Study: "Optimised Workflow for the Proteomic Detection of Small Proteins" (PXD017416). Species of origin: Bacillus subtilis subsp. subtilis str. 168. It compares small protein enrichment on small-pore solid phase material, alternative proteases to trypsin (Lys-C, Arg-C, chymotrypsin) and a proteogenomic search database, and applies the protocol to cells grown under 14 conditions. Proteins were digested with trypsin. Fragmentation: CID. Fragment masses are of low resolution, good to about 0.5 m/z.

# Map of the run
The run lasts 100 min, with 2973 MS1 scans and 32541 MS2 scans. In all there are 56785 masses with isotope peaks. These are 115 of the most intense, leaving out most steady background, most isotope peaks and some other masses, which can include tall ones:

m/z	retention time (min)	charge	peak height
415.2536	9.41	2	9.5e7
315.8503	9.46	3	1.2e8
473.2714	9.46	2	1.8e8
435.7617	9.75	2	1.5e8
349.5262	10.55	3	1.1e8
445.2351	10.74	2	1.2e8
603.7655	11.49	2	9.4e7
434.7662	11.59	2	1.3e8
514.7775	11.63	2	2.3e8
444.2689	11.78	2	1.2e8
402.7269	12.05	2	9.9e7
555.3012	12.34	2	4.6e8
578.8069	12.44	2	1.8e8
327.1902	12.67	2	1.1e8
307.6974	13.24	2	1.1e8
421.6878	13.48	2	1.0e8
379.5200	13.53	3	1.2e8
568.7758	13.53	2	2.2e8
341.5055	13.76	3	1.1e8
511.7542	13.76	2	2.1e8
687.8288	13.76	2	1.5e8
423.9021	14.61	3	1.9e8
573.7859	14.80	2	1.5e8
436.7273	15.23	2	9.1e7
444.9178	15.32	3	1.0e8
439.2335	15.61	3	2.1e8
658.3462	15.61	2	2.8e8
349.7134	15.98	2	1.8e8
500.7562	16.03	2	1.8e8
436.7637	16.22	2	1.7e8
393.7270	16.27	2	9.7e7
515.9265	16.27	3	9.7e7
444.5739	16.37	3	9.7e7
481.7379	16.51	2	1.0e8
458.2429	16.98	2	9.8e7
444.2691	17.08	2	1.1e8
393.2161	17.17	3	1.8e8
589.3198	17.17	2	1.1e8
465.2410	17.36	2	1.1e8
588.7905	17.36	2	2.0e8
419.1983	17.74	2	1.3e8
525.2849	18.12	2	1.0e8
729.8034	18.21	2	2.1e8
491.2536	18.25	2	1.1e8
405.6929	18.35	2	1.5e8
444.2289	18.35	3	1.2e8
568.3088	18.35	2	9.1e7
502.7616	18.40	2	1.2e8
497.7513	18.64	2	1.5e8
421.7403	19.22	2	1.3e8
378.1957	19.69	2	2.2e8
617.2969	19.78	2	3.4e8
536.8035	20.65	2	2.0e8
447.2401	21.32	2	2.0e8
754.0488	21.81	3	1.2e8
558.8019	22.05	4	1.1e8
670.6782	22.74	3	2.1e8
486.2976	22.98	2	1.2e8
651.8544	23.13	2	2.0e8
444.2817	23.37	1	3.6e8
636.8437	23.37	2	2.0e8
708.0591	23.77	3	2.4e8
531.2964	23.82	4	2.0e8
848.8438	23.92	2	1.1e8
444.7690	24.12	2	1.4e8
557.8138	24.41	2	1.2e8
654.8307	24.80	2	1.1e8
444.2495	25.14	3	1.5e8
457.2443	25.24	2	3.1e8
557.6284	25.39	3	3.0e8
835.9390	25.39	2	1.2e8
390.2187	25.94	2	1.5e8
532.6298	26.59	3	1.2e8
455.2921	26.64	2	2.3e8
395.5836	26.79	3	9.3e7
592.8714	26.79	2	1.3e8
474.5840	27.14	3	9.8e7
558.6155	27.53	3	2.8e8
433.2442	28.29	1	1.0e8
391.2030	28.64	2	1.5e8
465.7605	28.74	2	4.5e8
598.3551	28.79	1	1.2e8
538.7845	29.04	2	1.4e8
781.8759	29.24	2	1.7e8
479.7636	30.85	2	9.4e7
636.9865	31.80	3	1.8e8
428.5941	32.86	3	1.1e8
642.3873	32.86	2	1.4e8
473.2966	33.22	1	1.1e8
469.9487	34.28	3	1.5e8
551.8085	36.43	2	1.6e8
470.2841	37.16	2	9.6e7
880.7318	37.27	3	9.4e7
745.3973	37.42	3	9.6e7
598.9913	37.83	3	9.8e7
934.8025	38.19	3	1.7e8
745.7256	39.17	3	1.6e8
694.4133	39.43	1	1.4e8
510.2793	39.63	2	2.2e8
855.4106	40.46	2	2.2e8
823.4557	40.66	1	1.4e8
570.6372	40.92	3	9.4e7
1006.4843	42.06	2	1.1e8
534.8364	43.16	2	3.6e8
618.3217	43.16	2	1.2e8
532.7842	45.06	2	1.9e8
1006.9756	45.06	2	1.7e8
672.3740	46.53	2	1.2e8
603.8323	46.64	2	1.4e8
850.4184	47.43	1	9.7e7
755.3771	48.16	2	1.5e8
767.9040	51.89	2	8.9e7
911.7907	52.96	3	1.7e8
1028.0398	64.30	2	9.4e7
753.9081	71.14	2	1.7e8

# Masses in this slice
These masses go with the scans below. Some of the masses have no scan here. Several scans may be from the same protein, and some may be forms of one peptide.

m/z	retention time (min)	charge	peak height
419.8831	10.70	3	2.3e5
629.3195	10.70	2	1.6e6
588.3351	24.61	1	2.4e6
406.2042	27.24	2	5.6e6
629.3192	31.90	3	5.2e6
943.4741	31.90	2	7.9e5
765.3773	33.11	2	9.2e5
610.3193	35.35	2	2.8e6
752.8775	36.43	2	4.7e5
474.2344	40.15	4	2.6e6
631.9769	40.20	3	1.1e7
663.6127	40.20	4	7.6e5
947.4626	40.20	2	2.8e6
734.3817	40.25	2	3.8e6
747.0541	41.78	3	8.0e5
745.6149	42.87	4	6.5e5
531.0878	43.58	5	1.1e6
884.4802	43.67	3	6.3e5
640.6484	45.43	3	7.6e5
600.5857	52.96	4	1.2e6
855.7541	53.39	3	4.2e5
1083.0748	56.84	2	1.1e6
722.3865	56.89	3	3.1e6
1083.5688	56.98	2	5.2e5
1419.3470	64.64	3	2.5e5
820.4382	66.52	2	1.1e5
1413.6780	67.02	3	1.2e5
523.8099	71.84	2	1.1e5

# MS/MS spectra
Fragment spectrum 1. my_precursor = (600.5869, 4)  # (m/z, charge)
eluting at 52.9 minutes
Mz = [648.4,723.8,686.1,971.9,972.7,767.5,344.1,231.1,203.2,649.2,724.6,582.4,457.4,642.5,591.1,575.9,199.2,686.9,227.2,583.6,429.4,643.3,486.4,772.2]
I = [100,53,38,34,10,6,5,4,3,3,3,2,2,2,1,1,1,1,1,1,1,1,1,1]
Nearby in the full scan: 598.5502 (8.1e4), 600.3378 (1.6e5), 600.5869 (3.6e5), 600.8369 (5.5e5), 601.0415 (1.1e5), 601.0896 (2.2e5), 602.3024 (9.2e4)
Candidate: VMIIPTDEEVMIARDVVRLAK via the M+1 peak - 90%
Explained peaks:
203.2 a2
231.1 b2
344.1 b3
457.4 b4
648.4 y17+++
686.1 y12++
723.8 y19+++
971.9 y17++

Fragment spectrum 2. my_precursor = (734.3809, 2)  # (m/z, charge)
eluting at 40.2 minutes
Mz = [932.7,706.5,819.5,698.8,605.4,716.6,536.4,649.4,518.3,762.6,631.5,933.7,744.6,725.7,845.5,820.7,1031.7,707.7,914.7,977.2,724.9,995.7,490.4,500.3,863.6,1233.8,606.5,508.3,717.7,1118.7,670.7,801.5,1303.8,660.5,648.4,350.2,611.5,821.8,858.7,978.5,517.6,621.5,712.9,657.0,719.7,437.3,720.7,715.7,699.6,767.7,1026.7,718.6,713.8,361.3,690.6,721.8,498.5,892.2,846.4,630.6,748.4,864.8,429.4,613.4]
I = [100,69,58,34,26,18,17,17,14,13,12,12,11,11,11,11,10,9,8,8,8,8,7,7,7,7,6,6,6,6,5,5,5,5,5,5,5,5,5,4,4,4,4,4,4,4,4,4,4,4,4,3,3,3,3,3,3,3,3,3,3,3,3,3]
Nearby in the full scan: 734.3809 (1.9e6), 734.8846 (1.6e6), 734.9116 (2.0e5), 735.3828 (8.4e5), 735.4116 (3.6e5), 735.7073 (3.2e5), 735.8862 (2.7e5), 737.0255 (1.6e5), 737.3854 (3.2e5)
Candidate: FSDSVLLTDETIK - 99%
Explained peaks:
350.2 b3
361.3 y3
437.3 b4
490.4 y4
508.3 a5
518.3 b5-H2O
536.4 b5
605.4 y5
606.5 y5 M+1
631.5 b6-H2O
649.4 b6
706.5 y6
707.7 y6 M+1
725.7 precursor-H2O++
744.6 b7-H2O
762.6 b7
801.5 y7-H2O
819.5 y7
820.7 y7 M+1
845.5 b8-H2O
846.4 b8-H2O M+1
863.6 b8
914.7 y8-H2O
932.7 y8
933.7 y8 M+1
978.5 b9
1031.7 y9
1118.7 y10
1233.8 y11

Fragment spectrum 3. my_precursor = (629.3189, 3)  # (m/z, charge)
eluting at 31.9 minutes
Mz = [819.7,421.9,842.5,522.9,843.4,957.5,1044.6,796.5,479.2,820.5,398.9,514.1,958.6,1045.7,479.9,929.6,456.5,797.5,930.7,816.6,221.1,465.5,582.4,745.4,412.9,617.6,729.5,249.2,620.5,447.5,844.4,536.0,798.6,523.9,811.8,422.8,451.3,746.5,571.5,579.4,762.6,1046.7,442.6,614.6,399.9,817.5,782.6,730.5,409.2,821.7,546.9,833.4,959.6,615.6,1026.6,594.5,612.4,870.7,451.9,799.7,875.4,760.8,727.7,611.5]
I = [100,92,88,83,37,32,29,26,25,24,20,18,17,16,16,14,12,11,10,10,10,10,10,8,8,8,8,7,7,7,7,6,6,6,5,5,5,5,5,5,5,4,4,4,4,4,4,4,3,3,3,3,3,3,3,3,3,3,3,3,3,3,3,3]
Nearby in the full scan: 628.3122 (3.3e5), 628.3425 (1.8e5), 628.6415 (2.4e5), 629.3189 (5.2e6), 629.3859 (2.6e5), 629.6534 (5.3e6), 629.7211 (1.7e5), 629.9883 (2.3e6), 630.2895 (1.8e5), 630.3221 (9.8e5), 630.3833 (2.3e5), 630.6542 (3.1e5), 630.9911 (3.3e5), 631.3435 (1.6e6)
Candidate: FTPRGGISIDPYTNYGK - 99%
Explained peaks:
221.1 a2
249.2 b2
421.9 y7++
456.5 b9-H2O++
465.5 b9++
479.2 y8++
514.1 b10-H2O++
522.9 b10++
536.0 y9++
571.5 b11++
579.4 y10++
582.4 y5
729.5 b7
730.5 b7 M+1
745.4 y6
746.5 y6 M+1
816.6 b8
817.5 b8 M+1
819.7 y15++
842.5 y7
843.4 y7 M+1
929.6 b9
930.7 b9 M+1
957.5 y8
958.6 y8 M+1
1026.6 b10-H2O
1044.6 b10
1045.7 b10 M+1

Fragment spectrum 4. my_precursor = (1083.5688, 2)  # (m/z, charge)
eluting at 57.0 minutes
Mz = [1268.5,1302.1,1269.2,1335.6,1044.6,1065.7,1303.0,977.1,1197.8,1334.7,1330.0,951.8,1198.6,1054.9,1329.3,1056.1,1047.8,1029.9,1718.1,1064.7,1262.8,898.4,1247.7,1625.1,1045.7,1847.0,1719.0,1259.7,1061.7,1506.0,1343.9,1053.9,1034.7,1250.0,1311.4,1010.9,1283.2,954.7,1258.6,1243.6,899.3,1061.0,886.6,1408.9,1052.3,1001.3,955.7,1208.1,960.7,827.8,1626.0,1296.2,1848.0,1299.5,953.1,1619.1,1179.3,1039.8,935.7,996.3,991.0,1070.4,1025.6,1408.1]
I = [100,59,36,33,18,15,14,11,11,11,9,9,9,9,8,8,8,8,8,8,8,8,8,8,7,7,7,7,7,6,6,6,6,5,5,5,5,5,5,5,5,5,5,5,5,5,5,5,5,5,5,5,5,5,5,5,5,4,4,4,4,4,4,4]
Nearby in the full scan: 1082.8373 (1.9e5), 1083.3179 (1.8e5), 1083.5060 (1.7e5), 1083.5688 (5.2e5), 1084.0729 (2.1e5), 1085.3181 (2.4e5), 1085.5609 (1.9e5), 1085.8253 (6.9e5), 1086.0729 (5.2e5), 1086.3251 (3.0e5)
Candidate: not identified

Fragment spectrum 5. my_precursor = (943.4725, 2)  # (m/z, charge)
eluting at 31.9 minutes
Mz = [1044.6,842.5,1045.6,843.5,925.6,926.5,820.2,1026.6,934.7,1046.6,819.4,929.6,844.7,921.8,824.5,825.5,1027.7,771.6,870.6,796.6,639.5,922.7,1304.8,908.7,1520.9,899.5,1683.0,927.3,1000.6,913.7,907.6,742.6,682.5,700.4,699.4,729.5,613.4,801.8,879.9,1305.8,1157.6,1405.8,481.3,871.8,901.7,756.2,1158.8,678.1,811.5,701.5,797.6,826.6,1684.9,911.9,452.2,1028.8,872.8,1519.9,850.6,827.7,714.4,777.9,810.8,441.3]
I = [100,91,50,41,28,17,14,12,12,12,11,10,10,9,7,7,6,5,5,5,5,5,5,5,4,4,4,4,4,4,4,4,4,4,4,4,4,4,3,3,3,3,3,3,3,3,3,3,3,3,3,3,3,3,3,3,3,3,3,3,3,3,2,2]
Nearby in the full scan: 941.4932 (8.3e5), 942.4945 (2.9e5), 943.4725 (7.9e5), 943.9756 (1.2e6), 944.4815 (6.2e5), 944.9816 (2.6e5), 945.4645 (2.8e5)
Same neutral mass as scan 3, at another charge and at about the same time. Shared peaks include scan 3's b7, b9, b10, y7 and y15++.
Candidate: FTPRGGISIDPYTNYGK - 99%
Explained peaks:
481.3 y4
729.5 b7
819.4 y15++
824.5 y7-H2O
842.5 y7
843.5 y7 M+1
929.6 b9
934.7 precursor-H2O++
1026.6 b10-H2O
1044.6 b10
1045.6 b10 M+1
1157.6 y10
1158.8 y10 M+1
1304.8 b12
1305.8 b12 M+1
1405.8 b13
1519.9 b14
1683.0 b15

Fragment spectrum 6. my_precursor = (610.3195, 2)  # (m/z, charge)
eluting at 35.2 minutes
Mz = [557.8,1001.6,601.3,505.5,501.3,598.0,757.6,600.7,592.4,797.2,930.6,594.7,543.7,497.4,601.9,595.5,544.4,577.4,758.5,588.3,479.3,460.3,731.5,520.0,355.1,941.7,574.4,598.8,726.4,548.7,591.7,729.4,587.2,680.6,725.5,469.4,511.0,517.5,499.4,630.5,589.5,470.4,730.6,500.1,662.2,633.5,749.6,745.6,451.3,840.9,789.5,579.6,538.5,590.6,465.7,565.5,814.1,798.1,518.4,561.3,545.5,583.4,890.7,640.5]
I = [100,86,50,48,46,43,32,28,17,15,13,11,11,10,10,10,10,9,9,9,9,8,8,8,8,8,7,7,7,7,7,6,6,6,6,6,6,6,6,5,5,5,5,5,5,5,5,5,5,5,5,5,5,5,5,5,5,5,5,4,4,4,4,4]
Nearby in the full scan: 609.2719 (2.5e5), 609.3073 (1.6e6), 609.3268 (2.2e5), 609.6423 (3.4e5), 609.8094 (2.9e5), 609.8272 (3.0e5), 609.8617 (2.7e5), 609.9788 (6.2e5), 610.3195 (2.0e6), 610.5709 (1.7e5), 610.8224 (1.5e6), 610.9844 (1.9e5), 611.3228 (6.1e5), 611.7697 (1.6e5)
Candidate: (+26.02)-KGEGVTFGGAALS - 65%
Explained peaks:
469.4 a5
479.3 b5-H2O
497.4 b5
501.3 b11++
557.8 b12++
601.3 precursor-H2O++
745.6 b7
930.6 b10
1001.6 b11

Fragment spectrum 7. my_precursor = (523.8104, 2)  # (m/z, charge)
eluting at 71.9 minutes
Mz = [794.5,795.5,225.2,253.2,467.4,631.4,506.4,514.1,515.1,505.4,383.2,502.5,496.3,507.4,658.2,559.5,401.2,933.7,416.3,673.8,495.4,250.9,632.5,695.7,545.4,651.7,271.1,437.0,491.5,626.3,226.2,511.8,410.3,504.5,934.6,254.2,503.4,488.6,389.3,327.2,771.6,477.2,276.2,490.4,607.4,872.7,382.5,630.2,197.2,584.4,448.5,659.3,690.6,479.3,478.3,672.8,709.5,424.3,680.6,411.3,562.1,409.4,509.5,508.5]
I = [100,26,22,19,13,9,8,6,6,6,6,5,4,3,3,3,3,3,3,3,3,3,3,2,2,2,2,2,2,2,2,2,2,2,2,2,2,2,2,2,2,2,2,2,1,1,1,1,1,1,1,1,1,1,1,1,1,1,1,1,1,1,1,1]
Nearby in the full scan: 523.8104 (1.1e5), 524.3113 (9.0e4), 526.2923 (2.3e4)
Candidate: not identified

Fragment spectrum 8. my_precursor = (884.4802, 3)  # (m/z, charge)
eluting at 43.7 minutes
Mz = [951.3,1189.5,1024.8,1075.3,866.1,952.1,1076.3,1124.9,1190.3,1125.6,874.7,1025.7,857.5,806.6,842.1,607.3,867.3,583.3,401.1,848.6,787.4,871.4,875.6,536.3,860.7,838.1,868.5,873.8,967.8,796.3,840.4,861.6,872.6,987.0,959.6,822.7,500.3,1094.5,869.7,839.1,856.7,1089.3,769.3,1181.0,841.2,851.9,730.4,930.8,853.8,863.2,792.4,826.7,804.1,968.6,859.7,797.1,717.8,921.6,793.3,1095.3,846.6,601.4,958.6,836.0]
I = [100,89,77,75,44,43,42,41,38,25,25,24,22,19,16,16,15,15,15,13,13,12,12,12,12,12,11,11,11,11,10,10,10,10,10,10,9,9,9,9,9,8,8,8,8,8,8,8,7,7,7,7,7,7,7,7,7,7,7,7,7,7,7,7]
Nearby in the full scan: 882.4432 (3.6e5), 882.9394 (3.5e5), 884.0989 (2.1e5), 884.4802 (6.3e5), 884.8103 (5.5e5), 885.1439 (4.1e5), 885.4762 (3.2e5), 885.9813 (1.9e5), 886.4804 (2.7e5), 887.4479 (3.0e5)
Candidate: IEEGHLLIGLSSSGLHSN(+0.98)GFSLVRK - 35%
Explained peaks:
583.3 y17+++
792.4 b7
804.1 y23+++
806.6 y7
822.7 b16++
866.1 b17++
930.8 y18++
987.0 y19++

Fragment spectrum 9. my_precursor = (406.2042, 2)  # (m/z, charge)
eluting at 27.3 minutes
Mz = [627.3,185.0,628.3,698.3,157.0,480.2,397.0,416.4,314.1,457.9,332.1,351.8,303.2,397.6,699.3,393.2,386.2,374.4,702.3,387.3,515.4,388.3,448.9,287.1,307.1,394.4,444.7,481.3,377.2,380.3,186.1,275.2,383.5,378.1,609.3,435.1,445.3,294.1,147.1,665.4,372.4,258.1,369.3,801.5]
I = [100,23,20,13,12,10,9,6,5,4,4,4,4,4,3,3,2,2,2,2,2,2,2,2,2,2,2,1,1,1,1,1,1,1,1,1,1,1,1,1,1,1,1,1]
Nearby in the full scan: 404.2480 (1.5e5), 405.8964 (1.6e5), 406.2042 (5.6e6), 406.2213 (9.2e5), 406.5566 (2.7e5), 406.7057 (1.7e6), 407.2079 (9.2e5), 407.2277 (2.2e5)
Candidate: LAFSMDK - 99%
Explained peaks:
157.0 a2
185.0 b2
332.1 b3
393.2 y3
397.0 precursor-H2O++
480.2 y4
481.3 y4 M+1
627.3 y5
628.3 y5 M+1
698.3 y6
699.3 y6 M+1

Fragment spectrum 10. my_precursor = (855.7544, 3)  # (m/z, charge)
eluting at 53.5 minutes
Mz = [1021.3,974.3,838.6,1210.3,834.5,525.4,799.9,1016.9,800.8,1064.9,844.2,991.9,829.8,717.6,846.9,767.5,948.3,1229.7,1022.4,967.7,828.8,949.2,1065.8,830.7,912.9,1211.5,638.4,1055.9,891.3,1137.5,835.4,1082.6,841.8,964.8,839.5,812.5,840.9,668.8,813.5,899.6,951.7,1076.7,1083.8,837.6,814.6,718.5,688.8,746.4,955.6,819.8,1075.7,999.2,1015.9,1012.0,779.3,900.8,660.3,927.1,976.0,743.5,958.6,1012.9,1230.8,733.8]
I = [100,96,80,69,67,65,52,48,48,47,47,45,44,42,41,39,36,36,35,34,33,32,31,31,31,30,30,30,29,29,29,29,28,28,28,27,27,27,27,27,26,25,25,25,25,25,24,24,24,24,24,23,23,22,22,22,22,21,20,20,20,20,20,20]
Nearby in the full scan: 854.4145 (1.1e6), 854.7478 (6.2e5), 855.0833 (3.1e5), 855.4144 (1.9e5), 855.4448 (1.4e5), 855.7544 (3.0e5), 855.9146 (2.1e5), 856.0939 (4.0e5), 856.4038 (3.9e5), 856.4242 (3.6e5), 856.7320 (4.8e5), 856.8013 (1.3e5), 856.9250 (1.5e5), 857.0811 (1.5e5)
Candidate: RLGVMGSLGGFGGM(+15.99)FDLSELSYQK - 50%; or RLGVM(+15.99)GSLGGFGGMFDLSELSYQK - 45%
The peaks do not settle the modification site.
Explained peaks, assuming the first:
525.4 y4
638.4 y5
668.8 b14++
717.6 y12++
767.5 y6
799.9 b16++
819.8 y14++
955.6 b19-H2O++
964.8 b19++
967.7 y8
1021.3 b20++
1064.9 b21++
1075.7 b11
1082.6 y9
1083.8 y9 M+1
1210.3 b23++
1229.7 y10
1230.8 y10 M+1

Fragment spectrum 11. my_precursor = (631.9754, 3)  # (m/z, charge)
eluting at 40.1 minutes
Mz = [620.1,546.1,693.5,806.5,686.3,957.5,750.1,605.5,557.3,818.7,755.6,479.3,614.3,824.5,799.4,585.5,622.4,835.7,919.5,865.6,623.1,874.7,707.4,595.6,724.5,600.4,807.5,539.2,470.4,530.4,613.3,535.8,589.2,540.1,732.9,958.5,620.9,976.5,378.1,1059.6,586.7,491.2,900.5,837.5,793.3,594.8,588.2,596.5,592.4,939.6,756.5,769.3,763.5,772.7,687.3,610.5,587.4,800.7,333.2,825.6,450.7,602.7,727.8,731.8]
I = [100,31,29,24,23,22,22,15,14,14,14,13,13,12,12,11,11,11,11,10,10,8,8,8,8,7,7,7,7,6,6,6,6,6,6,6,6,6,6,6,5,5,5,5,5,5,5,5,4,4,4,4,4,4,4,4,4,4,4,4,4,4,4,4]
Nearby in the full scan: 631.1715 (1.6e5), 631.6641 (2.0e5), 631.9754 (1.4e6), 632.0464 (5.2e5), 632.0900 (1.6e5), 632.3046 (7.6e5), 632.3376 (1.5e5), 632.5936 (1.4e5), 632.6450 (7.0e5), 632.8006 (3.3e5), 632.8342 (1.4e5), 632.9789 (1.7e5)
Candidate: EEHLTDVIGTLESHGEK - 99%
Explained peaks:
333.2 y3
378.1 b3-H2O
450.7 y8++
479.3 y9++
535.8 y10++
546.1 y15+++
557.3 y5
585.5 y11++
686.3 y6
687.3 y6 M+1
693.5 y13++
707.4 b6-H2O
750.1 y14++
799.4 y7
806.5 b7-H2O
807.5 b7-H2O M+1
818.7 y15++
824.5 b7
825.6 b7 M+1
865.6 b16-H2O++
874.7 b16++
900.5 y8
919.5 b8-H2O
957.5 y9
958.5 y9 M+1
976.5 b9-H2O

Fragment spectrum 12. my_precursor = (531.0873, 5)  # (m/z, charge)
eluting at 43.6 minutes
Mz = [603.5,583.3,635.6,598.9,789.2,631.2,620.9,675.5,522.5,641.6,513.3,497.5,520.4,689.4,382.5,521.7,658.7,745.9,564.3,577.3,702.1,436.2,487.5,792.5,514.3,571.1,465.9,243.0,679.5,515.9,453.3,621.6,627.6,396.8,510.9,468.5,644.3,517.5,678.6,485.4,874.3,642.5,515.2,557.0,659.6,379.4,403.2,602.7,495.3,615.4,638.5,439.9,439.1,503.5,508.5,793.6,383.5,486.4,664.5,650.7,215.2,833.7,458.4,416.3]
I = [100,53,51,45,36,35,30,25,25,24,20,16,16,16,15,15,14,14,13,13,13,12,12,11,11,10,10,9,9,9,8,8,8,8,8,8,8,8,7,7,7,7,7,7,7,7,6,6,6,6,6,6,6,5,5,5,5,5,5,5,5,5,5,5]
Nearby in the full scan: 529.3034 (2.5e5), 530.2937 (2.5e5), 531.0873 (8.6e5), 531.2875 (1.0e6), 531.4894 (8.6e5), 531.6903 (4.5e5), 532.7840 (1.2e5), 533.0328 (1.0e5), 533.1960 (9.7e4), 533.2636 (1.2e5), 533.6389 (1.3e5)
Candidate: IEEGHLLIGLSSSGLHSN(+0.98)GFSLVRK - 60%; or IEEGHLLIGLSSSGLHSNGFSLVR(+0.98)K - 10%
The peaks do not settle the modification site.
Explained peaks, assuming the first:
243.0 b2
396.8 b7++
453.3 b8++
497.5 y14+++ or y4-H2O
583.3 y17+++
620.9 y18+++
658.7 y12++ or y19+++
679.5 b6
702.1 y13++
789.2 y15++
792.5 b7
793.6 b7 M+1

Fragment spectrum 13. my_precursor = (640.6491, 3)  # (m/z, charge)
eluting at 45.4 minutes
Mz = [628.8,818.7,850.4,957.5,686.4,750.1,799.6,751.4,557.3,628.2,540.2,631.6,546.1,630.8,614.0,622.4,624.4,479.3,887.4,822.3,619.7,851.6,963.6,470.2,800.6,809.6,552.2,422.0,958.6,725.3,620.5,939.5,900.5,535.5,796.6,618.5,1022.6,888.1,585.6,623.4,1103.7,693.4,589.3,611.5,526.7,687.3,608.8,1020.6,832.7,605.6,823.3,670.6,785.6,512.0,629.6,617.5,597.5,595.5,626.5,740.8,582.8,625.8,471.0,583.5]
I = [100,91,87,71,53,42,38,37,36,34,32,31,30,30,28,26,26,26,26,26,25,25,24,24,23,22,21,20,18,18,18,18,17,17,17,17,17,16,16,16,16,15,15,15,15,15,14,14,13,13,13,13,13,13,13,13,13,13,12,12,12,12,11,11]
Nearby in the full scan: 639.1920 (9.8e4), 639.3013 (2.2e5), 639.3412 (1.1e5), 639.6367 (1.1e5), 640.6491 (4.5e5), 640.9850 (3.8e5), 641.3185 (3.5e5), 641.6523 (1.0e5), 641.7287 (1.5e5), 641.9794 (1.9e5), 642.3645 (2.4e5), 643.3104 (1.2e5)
Relative to scan 11, this peptide measures about 26.02 Da heavier. The peaks in common include that scan's y8, y9, y9++, y11++, y13++, y14++, y15++ and y15+++. Moved by the same mass, divided by the ion's charge: that scan's b7 to 850.4, b16++ to 887.4.
Candidate: (+26.02)-EEHLTDVIGTLESHGEK - 85%
Explained peaks:
470.2 y4
479.3 y9++
546.1 y15+++
557.3 y5
585.6 y11++
686.4 y6
687.3 y6 M+1
693.4 y13++
750.1 y14++
751.4 b6
799.6 y7
800.6 y7 M+1
818.7 y15++
850.4 b7
851.6 b7 M+1
887.4 b16++
900.5 y8
957.5 y9
958.6 y9 M+1
963.6 b8
1020.6 b9

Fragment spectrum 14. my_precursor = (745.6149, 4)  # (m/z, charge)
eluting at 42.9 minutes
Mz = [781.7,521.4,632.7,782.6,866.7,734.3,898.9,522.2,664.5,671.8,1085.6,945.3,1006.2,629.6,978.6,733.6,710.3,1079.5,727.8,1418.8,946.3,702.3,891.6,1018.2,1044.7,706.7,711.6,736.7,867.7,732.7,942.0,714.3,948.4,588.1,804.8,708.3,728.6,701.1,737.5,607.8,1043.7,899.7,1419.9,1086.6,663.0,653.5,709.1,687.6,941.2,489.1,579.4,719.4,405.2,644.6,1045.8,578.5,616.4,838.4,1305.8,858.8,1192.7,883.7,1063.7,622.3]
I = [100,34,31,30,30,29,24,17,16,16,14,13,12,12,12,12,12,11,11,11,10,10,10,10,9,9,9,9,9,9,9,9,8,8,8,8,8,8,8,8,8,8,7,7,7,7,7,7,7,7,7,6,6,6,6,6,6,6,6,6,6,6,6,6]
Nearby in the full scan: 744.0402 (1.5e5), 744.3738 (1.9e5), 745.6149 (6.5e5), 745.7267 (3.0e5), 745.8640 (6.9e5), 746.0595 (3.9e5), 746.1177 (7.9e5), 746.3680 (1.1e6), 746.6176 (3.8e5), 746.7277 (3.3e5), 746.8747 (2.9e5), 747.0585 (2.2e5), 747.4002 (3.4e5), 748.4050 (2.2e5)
Candidate: GTQGERIVEDYGIPHISTGDMFRAAMK - 99%
Explained peaks:
489.1 y13+++
521.4 y14+++
629.6 b6
632.7 y17+++
653.5 b12++
664.5 y12++
701.1 b13-H2O++
710.3 b13++
781.7 y14++
866.7 y16++
883.7 b16++
898.9 y24+++
945.3 b26+++
948.4 y17++
1006.2 b19++
1063.7 b20++
1085.6 b10
1086.6 b10 M+1
1305.8 b12
1418.8 b13
1419.9 b13 M+1

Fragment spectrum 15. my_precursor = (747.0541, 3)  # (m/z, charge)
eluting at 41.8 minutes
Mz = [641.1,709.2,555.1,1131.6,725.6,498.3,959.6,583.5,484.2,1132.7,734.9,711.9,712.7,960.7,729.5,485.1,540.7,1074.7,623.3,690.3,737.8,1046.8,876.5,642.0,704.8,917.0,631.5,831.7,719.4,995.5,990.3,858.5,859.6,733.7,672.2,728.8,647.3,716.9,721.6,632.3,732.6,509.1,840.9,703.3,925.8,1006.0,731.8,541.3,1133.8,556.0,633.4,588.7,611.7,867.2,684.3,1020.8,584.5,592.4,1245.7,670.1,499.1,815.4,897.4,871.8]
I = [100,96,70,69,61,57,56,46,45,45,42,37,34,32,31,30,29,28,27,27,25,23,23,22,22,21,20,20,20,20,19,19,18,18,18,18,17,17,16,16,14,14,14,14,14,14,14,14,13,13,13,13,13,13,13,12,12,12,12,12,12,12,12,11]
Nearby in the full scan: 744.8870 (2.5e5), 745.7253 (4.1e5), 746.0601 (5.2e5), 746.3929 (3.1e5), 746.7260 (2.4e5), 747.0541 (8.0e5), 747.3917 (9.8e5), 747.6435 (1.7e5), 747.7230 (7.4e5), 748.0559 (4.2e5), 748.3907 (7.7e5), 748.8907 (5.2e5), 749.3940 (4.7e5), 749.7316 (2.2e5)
Candidate: DLRLISC(+57.02)HLGN(+0.98)GASIAAVEGGK - 95%
Explained peaks:
498.3 b4 or b8++
555.1 b9++
583.5 b10++
631.5 y7
641.1 b11++
709.2 y21+++
831.7 y9 or b16-H2O++
840.9 b16++
858.5 b7
871.8 y18++
925.8 b18++
959.6 y11
960.7 y11 M+1
990.3 b19++
995.5 b8
1006.0 y20++
1074.7 y12
1131.6 y13
1132.7 y13 M+1

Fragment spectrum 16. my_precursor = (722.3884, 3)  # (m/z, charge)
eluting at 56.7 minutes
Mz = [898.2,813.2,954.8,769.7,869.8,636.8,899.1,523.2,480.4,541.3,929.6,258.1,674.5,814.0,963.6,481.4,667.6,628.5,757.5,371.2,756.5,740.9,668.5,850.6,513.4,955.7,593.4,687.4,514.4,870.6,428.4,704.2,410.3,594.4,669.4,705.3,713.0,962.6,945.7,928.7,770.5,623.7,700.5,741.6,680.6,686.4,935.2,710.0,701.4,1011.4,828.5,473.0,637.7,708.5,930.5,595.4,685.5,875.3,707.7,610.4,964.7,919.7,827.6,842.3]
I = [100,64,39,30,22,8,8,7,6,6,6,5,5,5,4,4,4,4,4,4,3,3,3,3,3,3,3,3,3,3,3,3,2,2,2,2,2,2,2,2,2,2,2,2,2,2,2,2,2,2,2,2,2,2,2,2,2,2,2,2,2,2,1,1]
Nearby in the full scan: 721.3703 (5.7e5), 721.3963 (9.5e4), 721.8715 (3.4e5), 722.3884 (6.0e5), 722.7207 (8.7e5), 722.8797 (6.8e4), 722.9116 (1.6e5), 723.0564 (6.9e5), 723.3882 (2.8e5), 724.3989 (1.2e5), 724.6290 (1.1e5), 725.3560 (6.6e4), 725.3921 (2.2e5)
Candidate: SGLLGISGFSSDLRDIVEATK - 99%
Explained peaks:
258.1 b3
371.2 b4
428.4 b5
541.3 b6
628.5 b7
636.8 y18+++
740.9 y13++
757.5 y7-H2O
769.7 y14++
813.2 y15++
869.8 y16++
898.2 y17++
954.8 y18++

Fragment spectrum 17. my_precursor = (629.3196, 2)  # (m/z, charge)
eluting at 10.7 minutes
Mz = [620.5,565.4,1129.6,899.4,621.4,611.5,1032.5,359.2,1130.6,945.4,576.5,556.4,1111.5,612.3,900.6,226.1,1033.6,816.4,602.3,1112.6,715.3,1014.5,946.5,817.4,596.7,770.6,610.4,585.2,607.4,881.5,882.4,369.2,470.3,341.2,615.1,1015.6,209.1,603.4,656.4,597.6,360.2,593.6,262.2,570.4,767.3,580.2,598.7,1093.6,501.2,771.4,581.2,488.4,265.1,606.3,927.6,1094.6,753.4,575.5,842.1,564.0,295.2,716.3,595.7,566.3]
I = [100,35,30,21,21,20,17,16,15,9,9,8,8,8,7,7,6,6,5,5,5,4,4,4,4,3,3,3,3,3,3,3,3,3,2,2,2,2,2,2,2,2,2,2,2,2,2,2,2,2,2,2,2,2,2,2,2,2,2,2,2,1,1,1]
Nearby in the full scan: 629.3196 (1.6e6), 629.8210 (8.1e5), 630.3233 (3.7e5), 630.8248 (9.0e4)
Candidate: KPSETLNEPDK - 99%
Explained peaks:
209.1 b2-NH3
226.1 b2
262.2 y2
295.2 b3-H2O
341.2 y3-H2O
359.2 y3
360.2 y3 M+1
470.3 y4-H2O
565.4 y10++
585.2 y5-NH3
602.3 y5
603.4 y5 M+1
620.5 precursor-H2O++
656.4 b6
715.3 y6
716.3 y6 M+1
753.4 b7-NH3
816.4 y7
817.4 y7 M+1
881.5 b8-H2O
899.4 b8
900.6 b8 M+1
945.4 y8
946.5 y8 M+1
1014.5 y9-H2O
1015.6 y9-H2O M+1
1032.5 y9
1033.6 y9 M+1
1129.6 y10
1130.6 y10 M+1

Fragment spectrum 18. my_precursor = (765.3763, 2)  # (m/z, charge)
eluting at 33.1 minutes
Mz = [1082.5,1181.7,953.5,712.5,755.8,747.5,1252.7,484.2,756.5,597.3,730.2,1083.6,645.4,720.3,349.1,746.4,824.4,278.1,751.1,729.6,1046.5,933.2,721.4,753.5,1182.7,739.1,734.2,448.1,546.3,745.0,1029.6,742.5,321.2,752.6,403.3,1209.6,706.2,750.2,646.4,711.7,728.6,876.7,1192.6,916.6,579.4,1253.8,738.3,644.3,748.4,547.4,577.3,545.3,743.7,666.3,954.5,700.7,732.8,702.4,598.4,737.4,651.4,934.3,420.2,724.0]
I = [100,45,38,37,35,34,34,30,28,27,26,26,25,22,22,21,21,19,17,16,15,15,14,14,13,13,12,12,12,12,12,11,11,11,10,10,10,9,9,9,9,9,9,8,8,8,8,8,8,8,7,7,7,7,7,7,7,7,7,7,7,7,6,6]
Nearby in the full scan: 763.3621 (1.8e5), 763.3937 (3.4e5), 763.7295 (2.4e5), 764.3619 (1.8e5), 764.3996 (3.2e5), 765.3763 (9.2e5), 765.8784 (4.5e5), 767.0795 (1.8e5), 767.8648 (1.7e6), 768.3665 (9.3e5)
Candidate: YNAVEENILYSSK - 99%
Explained peaks:
278.1 b2
321.2 y3 or a3
349.1 b3
420.2 a4
448.1 b4
484.2 y4
577.3 b5
579.4 y5-H2O
597.3 y5
598.4 y5 M+1
706.2 b6
824.4 y7
953.5 y8
954.5 y8 M+1
1046.5 b9
1082.5 y9
1083.6 y9 M+1
1181.7 y10
1182.7 y10 M+1
1192.6 b10-NH3
1209.6 b10
1252.7 y11
1253.8 y11 M+1

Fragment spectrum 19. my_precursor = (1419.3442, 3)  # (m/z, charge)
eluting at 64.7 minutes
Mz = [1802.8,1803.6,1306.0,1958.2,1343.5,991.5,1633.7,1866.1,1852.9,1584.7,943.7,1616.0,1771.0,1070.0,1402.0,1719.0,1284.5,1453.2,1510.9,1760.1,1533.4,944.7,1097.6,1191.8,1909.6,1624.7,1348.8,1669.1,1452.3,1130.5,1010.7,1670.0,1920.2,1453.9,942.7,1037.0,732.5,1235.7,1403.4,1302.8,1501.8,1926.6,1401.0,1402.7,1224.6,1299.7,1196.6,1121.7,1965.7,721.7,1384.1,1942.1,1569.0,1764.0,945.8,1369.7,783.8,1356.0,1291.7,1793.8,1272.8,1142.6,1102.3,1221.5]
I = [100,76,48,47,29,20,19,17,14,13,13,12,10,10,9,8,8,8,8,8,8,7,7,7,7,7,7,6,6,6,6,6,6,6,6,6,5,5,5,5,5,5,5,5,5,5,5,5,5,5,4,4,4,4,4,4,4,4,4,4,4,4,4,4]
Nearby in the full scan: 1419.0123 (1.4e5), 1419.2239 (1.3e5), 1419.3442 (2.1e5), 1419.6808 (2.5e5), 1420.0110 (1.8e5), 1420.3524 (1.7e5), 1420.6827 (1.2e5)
Candidate: EVLPNVPAVAVFDTAFHQTM(+15.99)PEQ(+0.98)SYLYSLPYEYYEK - 65%; or EVLPNVPAVAVFDTAFHQ(+0.98)TM(+15.99)PEQSYLYSLPYEYYEK - 10%
The peaks do not settle the modification site.
Explained peaks, assuming the first:
991.5 y7
1191.8 y9
1306.0 y33+++
1343.5 y34+++
1453.2 b14 or y23++
1510.9 y24++
1533.4 b27++
1633.7 b29++
1719.0 y28++
1802.8 y30++
1958.2 y33++

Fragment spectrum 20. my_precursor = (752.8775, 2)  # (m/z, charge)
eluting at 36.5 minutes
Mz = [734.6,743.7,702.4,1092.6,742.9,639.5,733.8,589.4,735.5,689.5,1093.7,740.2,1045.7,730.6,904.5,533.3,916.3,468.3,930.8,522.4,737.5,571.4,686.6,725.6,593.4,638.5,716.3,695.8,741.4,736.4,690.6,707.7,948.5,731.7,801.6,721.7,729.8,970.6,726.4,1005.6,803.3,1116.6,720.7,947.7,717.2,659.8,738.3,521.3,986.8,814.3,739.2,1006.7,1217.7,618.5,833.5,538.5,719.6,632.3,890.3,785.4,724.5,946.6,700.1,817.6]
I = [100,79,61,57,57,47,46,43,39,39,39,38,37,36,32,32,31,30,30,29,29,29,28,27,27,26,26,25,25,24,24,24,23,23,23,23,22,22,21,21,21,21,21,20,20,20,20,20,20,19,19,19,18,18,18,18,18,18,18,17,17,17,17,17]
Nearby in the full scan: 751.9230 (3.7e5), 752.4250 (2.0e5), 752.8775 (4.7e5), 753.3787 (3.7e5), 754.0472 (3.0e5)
Candidate: TGQ(+0.98)TADEVLNTLNK - 95%
Explained peaks:
571.4 y5-H2O
589.4 y5
702.4 y6
743.7 precursor-H2O++
785.4 b8-H2O
801.6 y7
803.3 b8
916.3 b9
930.8 y8
1045.7 y9
1116.6 y10
1217.7 y11

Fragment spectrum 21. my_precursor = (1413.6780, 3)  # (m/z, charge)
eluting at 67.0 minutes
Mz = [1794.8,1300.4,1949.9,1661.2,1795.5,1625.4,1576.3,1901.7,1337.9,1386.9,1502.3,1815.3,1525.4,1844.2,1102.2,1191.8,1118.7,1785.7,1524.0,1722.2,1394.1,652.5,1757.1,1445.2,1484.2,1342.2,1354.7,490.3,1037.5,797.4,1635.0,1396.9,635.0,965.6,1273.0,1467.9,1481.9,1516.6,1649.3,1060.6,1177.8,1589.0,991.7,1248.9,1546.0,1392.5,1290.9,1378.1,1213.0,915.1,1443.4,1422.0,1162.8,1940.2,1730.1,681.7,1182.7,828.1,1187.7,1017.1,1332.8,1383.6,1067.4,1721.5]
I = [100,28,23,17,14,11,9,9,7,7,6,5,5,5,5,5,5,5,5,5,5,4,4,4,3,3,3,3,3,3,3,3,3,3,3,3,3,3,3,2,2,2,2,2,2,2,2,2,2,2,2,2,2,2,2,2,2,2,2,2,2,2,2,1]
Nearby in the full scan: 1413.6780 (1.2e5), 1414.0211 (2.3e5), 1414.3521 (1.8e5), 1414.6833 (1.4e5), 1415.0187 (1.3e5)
Candidate: EVLPNVPAVAVFDTAFHQTMPEQSYLYSLPYEYYEK - 90%
Explained peaks:
652.5 b6
991.7 y7
1191.8 y9
1300.4 y33+++
1354.7 y10
1386.9 b25++
1467.9 y11
1502.3 y24++
1524.0 b15
1661.2 y27++
1794.8 y30++
1844.2 y31++
1949.9 y33++

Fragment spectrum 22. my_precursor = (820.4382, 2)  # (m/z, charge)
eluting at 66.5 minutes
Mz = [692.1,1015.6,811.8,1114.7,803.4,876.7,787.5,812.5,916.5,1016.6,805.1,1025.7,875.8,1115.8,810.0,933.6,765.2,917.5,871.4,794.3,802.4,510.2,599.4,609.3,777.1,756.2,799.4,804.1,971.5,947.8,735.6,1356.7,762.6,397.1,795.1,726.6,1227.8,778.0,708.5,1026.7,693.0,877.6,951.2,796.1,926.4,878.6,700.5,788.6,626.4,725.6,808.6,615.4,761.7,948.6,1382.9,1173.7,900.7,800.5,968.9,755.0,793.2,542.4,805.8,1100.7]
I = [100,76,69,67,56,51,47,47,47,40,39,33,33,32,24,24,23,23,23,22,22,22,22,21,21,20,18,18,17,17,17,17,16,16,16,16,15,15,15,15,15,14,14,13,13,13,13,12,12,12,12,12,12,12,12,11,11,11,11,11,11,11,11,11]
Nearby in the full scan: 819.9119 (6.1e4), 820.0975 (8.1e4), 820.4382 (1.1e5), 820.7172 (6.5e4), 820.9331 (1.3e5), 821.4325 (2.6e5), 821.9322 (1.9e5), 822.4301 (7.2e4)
Candidate: not identified

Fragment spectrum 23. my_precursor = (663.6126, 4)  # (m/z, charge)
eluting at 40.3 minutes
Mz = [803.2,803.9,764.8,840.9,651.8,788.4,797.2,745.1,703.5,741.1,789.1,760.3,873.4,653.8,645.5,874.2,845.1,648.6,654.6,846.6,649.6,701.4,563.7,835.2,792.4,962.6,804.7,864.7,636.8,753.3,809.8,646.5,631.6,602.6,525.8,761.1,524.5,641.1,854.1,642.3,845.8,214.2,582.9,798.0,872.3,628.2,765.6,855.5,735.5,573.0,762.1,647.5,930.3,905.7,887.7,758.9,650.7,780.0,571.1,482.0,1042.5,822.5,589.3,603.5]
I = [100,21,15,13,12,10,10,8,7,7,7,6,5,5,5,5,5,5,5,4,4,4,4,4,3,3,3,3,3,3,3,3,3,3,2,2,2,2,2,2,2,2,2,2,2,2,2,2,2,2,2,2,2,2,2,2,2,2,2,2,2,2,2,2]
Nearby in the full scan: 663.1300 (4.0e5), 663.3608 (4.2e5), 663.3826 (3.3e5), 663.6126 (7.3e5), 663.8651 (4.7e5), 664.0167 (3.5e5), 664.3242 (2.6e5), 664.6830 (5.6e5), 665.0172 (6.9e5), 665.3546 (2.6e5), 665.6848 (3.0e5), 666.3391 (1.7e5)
Candidate: IEEGHLLIGLSSSGLHSNGFSLVRK via the M+1 peak - 98%
Explained peaks:
701.4 y13++
745.1 y14++ or b15-H2O++
788.4 y15++ or y7-H2O
792.4 b7
803.2 y23+++
840.9 y24-H2O+++ or y24-NH3+++
845.1 y16++
873.4 y17++
962.6 b9

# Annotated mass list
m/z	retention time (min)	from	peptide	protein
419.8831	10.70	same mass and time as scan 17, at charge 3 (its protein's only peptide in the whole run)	KPSETLNEPDK	sftA (rests on one peptide)
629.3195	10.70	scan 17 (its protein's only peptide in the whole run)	KPSETLNEPDK	sftA (rests on one peptide)
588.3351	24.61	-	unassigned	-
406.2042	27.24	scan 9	LAFSMDK	purM
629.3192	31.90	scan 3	FTPRGGISIDPYTNYGK	queF
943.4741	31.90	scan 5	FTPRGGISIDPYTNYGK	queF
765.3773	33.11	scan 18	YNAVEENILYSSK	yydC
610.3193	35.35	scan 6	(+26.02)-KGEGVTFGGAALS (uncertain)	purM, if the peptide is right
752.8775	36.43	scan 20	TGQ(+0.98)TADEVLNTLNK	ackA
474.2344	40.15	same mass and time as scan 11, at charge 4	EEHLTDVIGTLESHGEK	purM
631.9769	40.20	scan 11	EEHLTDVIGTLESHGEK	purM
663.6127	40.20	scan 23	IEEGHLLIGLSSSGLHSNGFSLVRK via the M+1 peak	purM
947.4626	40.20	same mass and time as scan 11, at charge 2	EEHLTDVIGTLESHGEK	purM
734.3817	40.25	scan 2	FSDSVLLTDETIK	ackA
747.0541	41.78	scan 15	DLRLISC(+57.02)HLGN(+0.98)GASIAAVEGGK	ackA
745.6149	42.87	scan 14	GTQGERIVEDYGIPHISTGDMFRAAMK	adk
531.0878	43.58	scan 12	IEEGHLLIGLSSSGLHSN(+0.98)GFSLVRK (uncertain)	purM, if the peptide is right
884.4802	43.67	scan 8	IEEGHLLIGLSSSGLHSN(+0.98)GFSLVRK (only a guess)	purM, if the peptide is right
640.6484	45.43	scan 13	(+26.02)-EEHLTDVIGTLESHGEK	purM
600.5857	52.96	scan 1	VMIIPTDEEVMIARDVVRLAK via the M+1 peak	ackA
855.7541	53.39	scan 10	RLGVMGSLGGFGGM(+15.99)FDLSELSYQK (site uncertain)	purM
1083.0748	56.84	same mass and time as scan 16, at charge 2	SGLLGISGFSSDLRDIVEATK	ackA
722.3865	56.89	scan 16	SGLLGISGFSSDLRDIVEATK	ackA
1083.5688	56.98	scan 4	unassigned	-
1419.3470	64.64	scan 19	EVLPNVPAVAVFDTAFHQTM(+15.99)PEQ(+0.98)SYLYSLPYEYYEK (uncertain)	ackA, if the peptide is right
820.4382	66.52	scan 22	unassigned	-
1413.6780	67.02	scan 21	EVLPNVPAVAVFDTAFHQTMPEQSYLYSLPYEYYEK	ackA
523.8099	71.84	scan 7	unassigned	-

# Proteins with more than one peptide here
- Scans 1, 2, 15, 16, 20 and 21: 6 peptides of Acetate kinase (ackA, P37877). These scans cover residues 97-109, 134-169, 199-220, 255-268, 270-290 and 375-395 of its 395 residues. Scan 19 may belong here too.
- Scans 9, 10, 11, 13 and 23: 4 peptides of Phosphoribosylformylglycinamidine cyclo-ligase (purM, P12043). These scans cover residues 31-54, 70-76, 172-196 and 309-325 of its 346 residues. Scans 6, 8 and 12 may belong here too.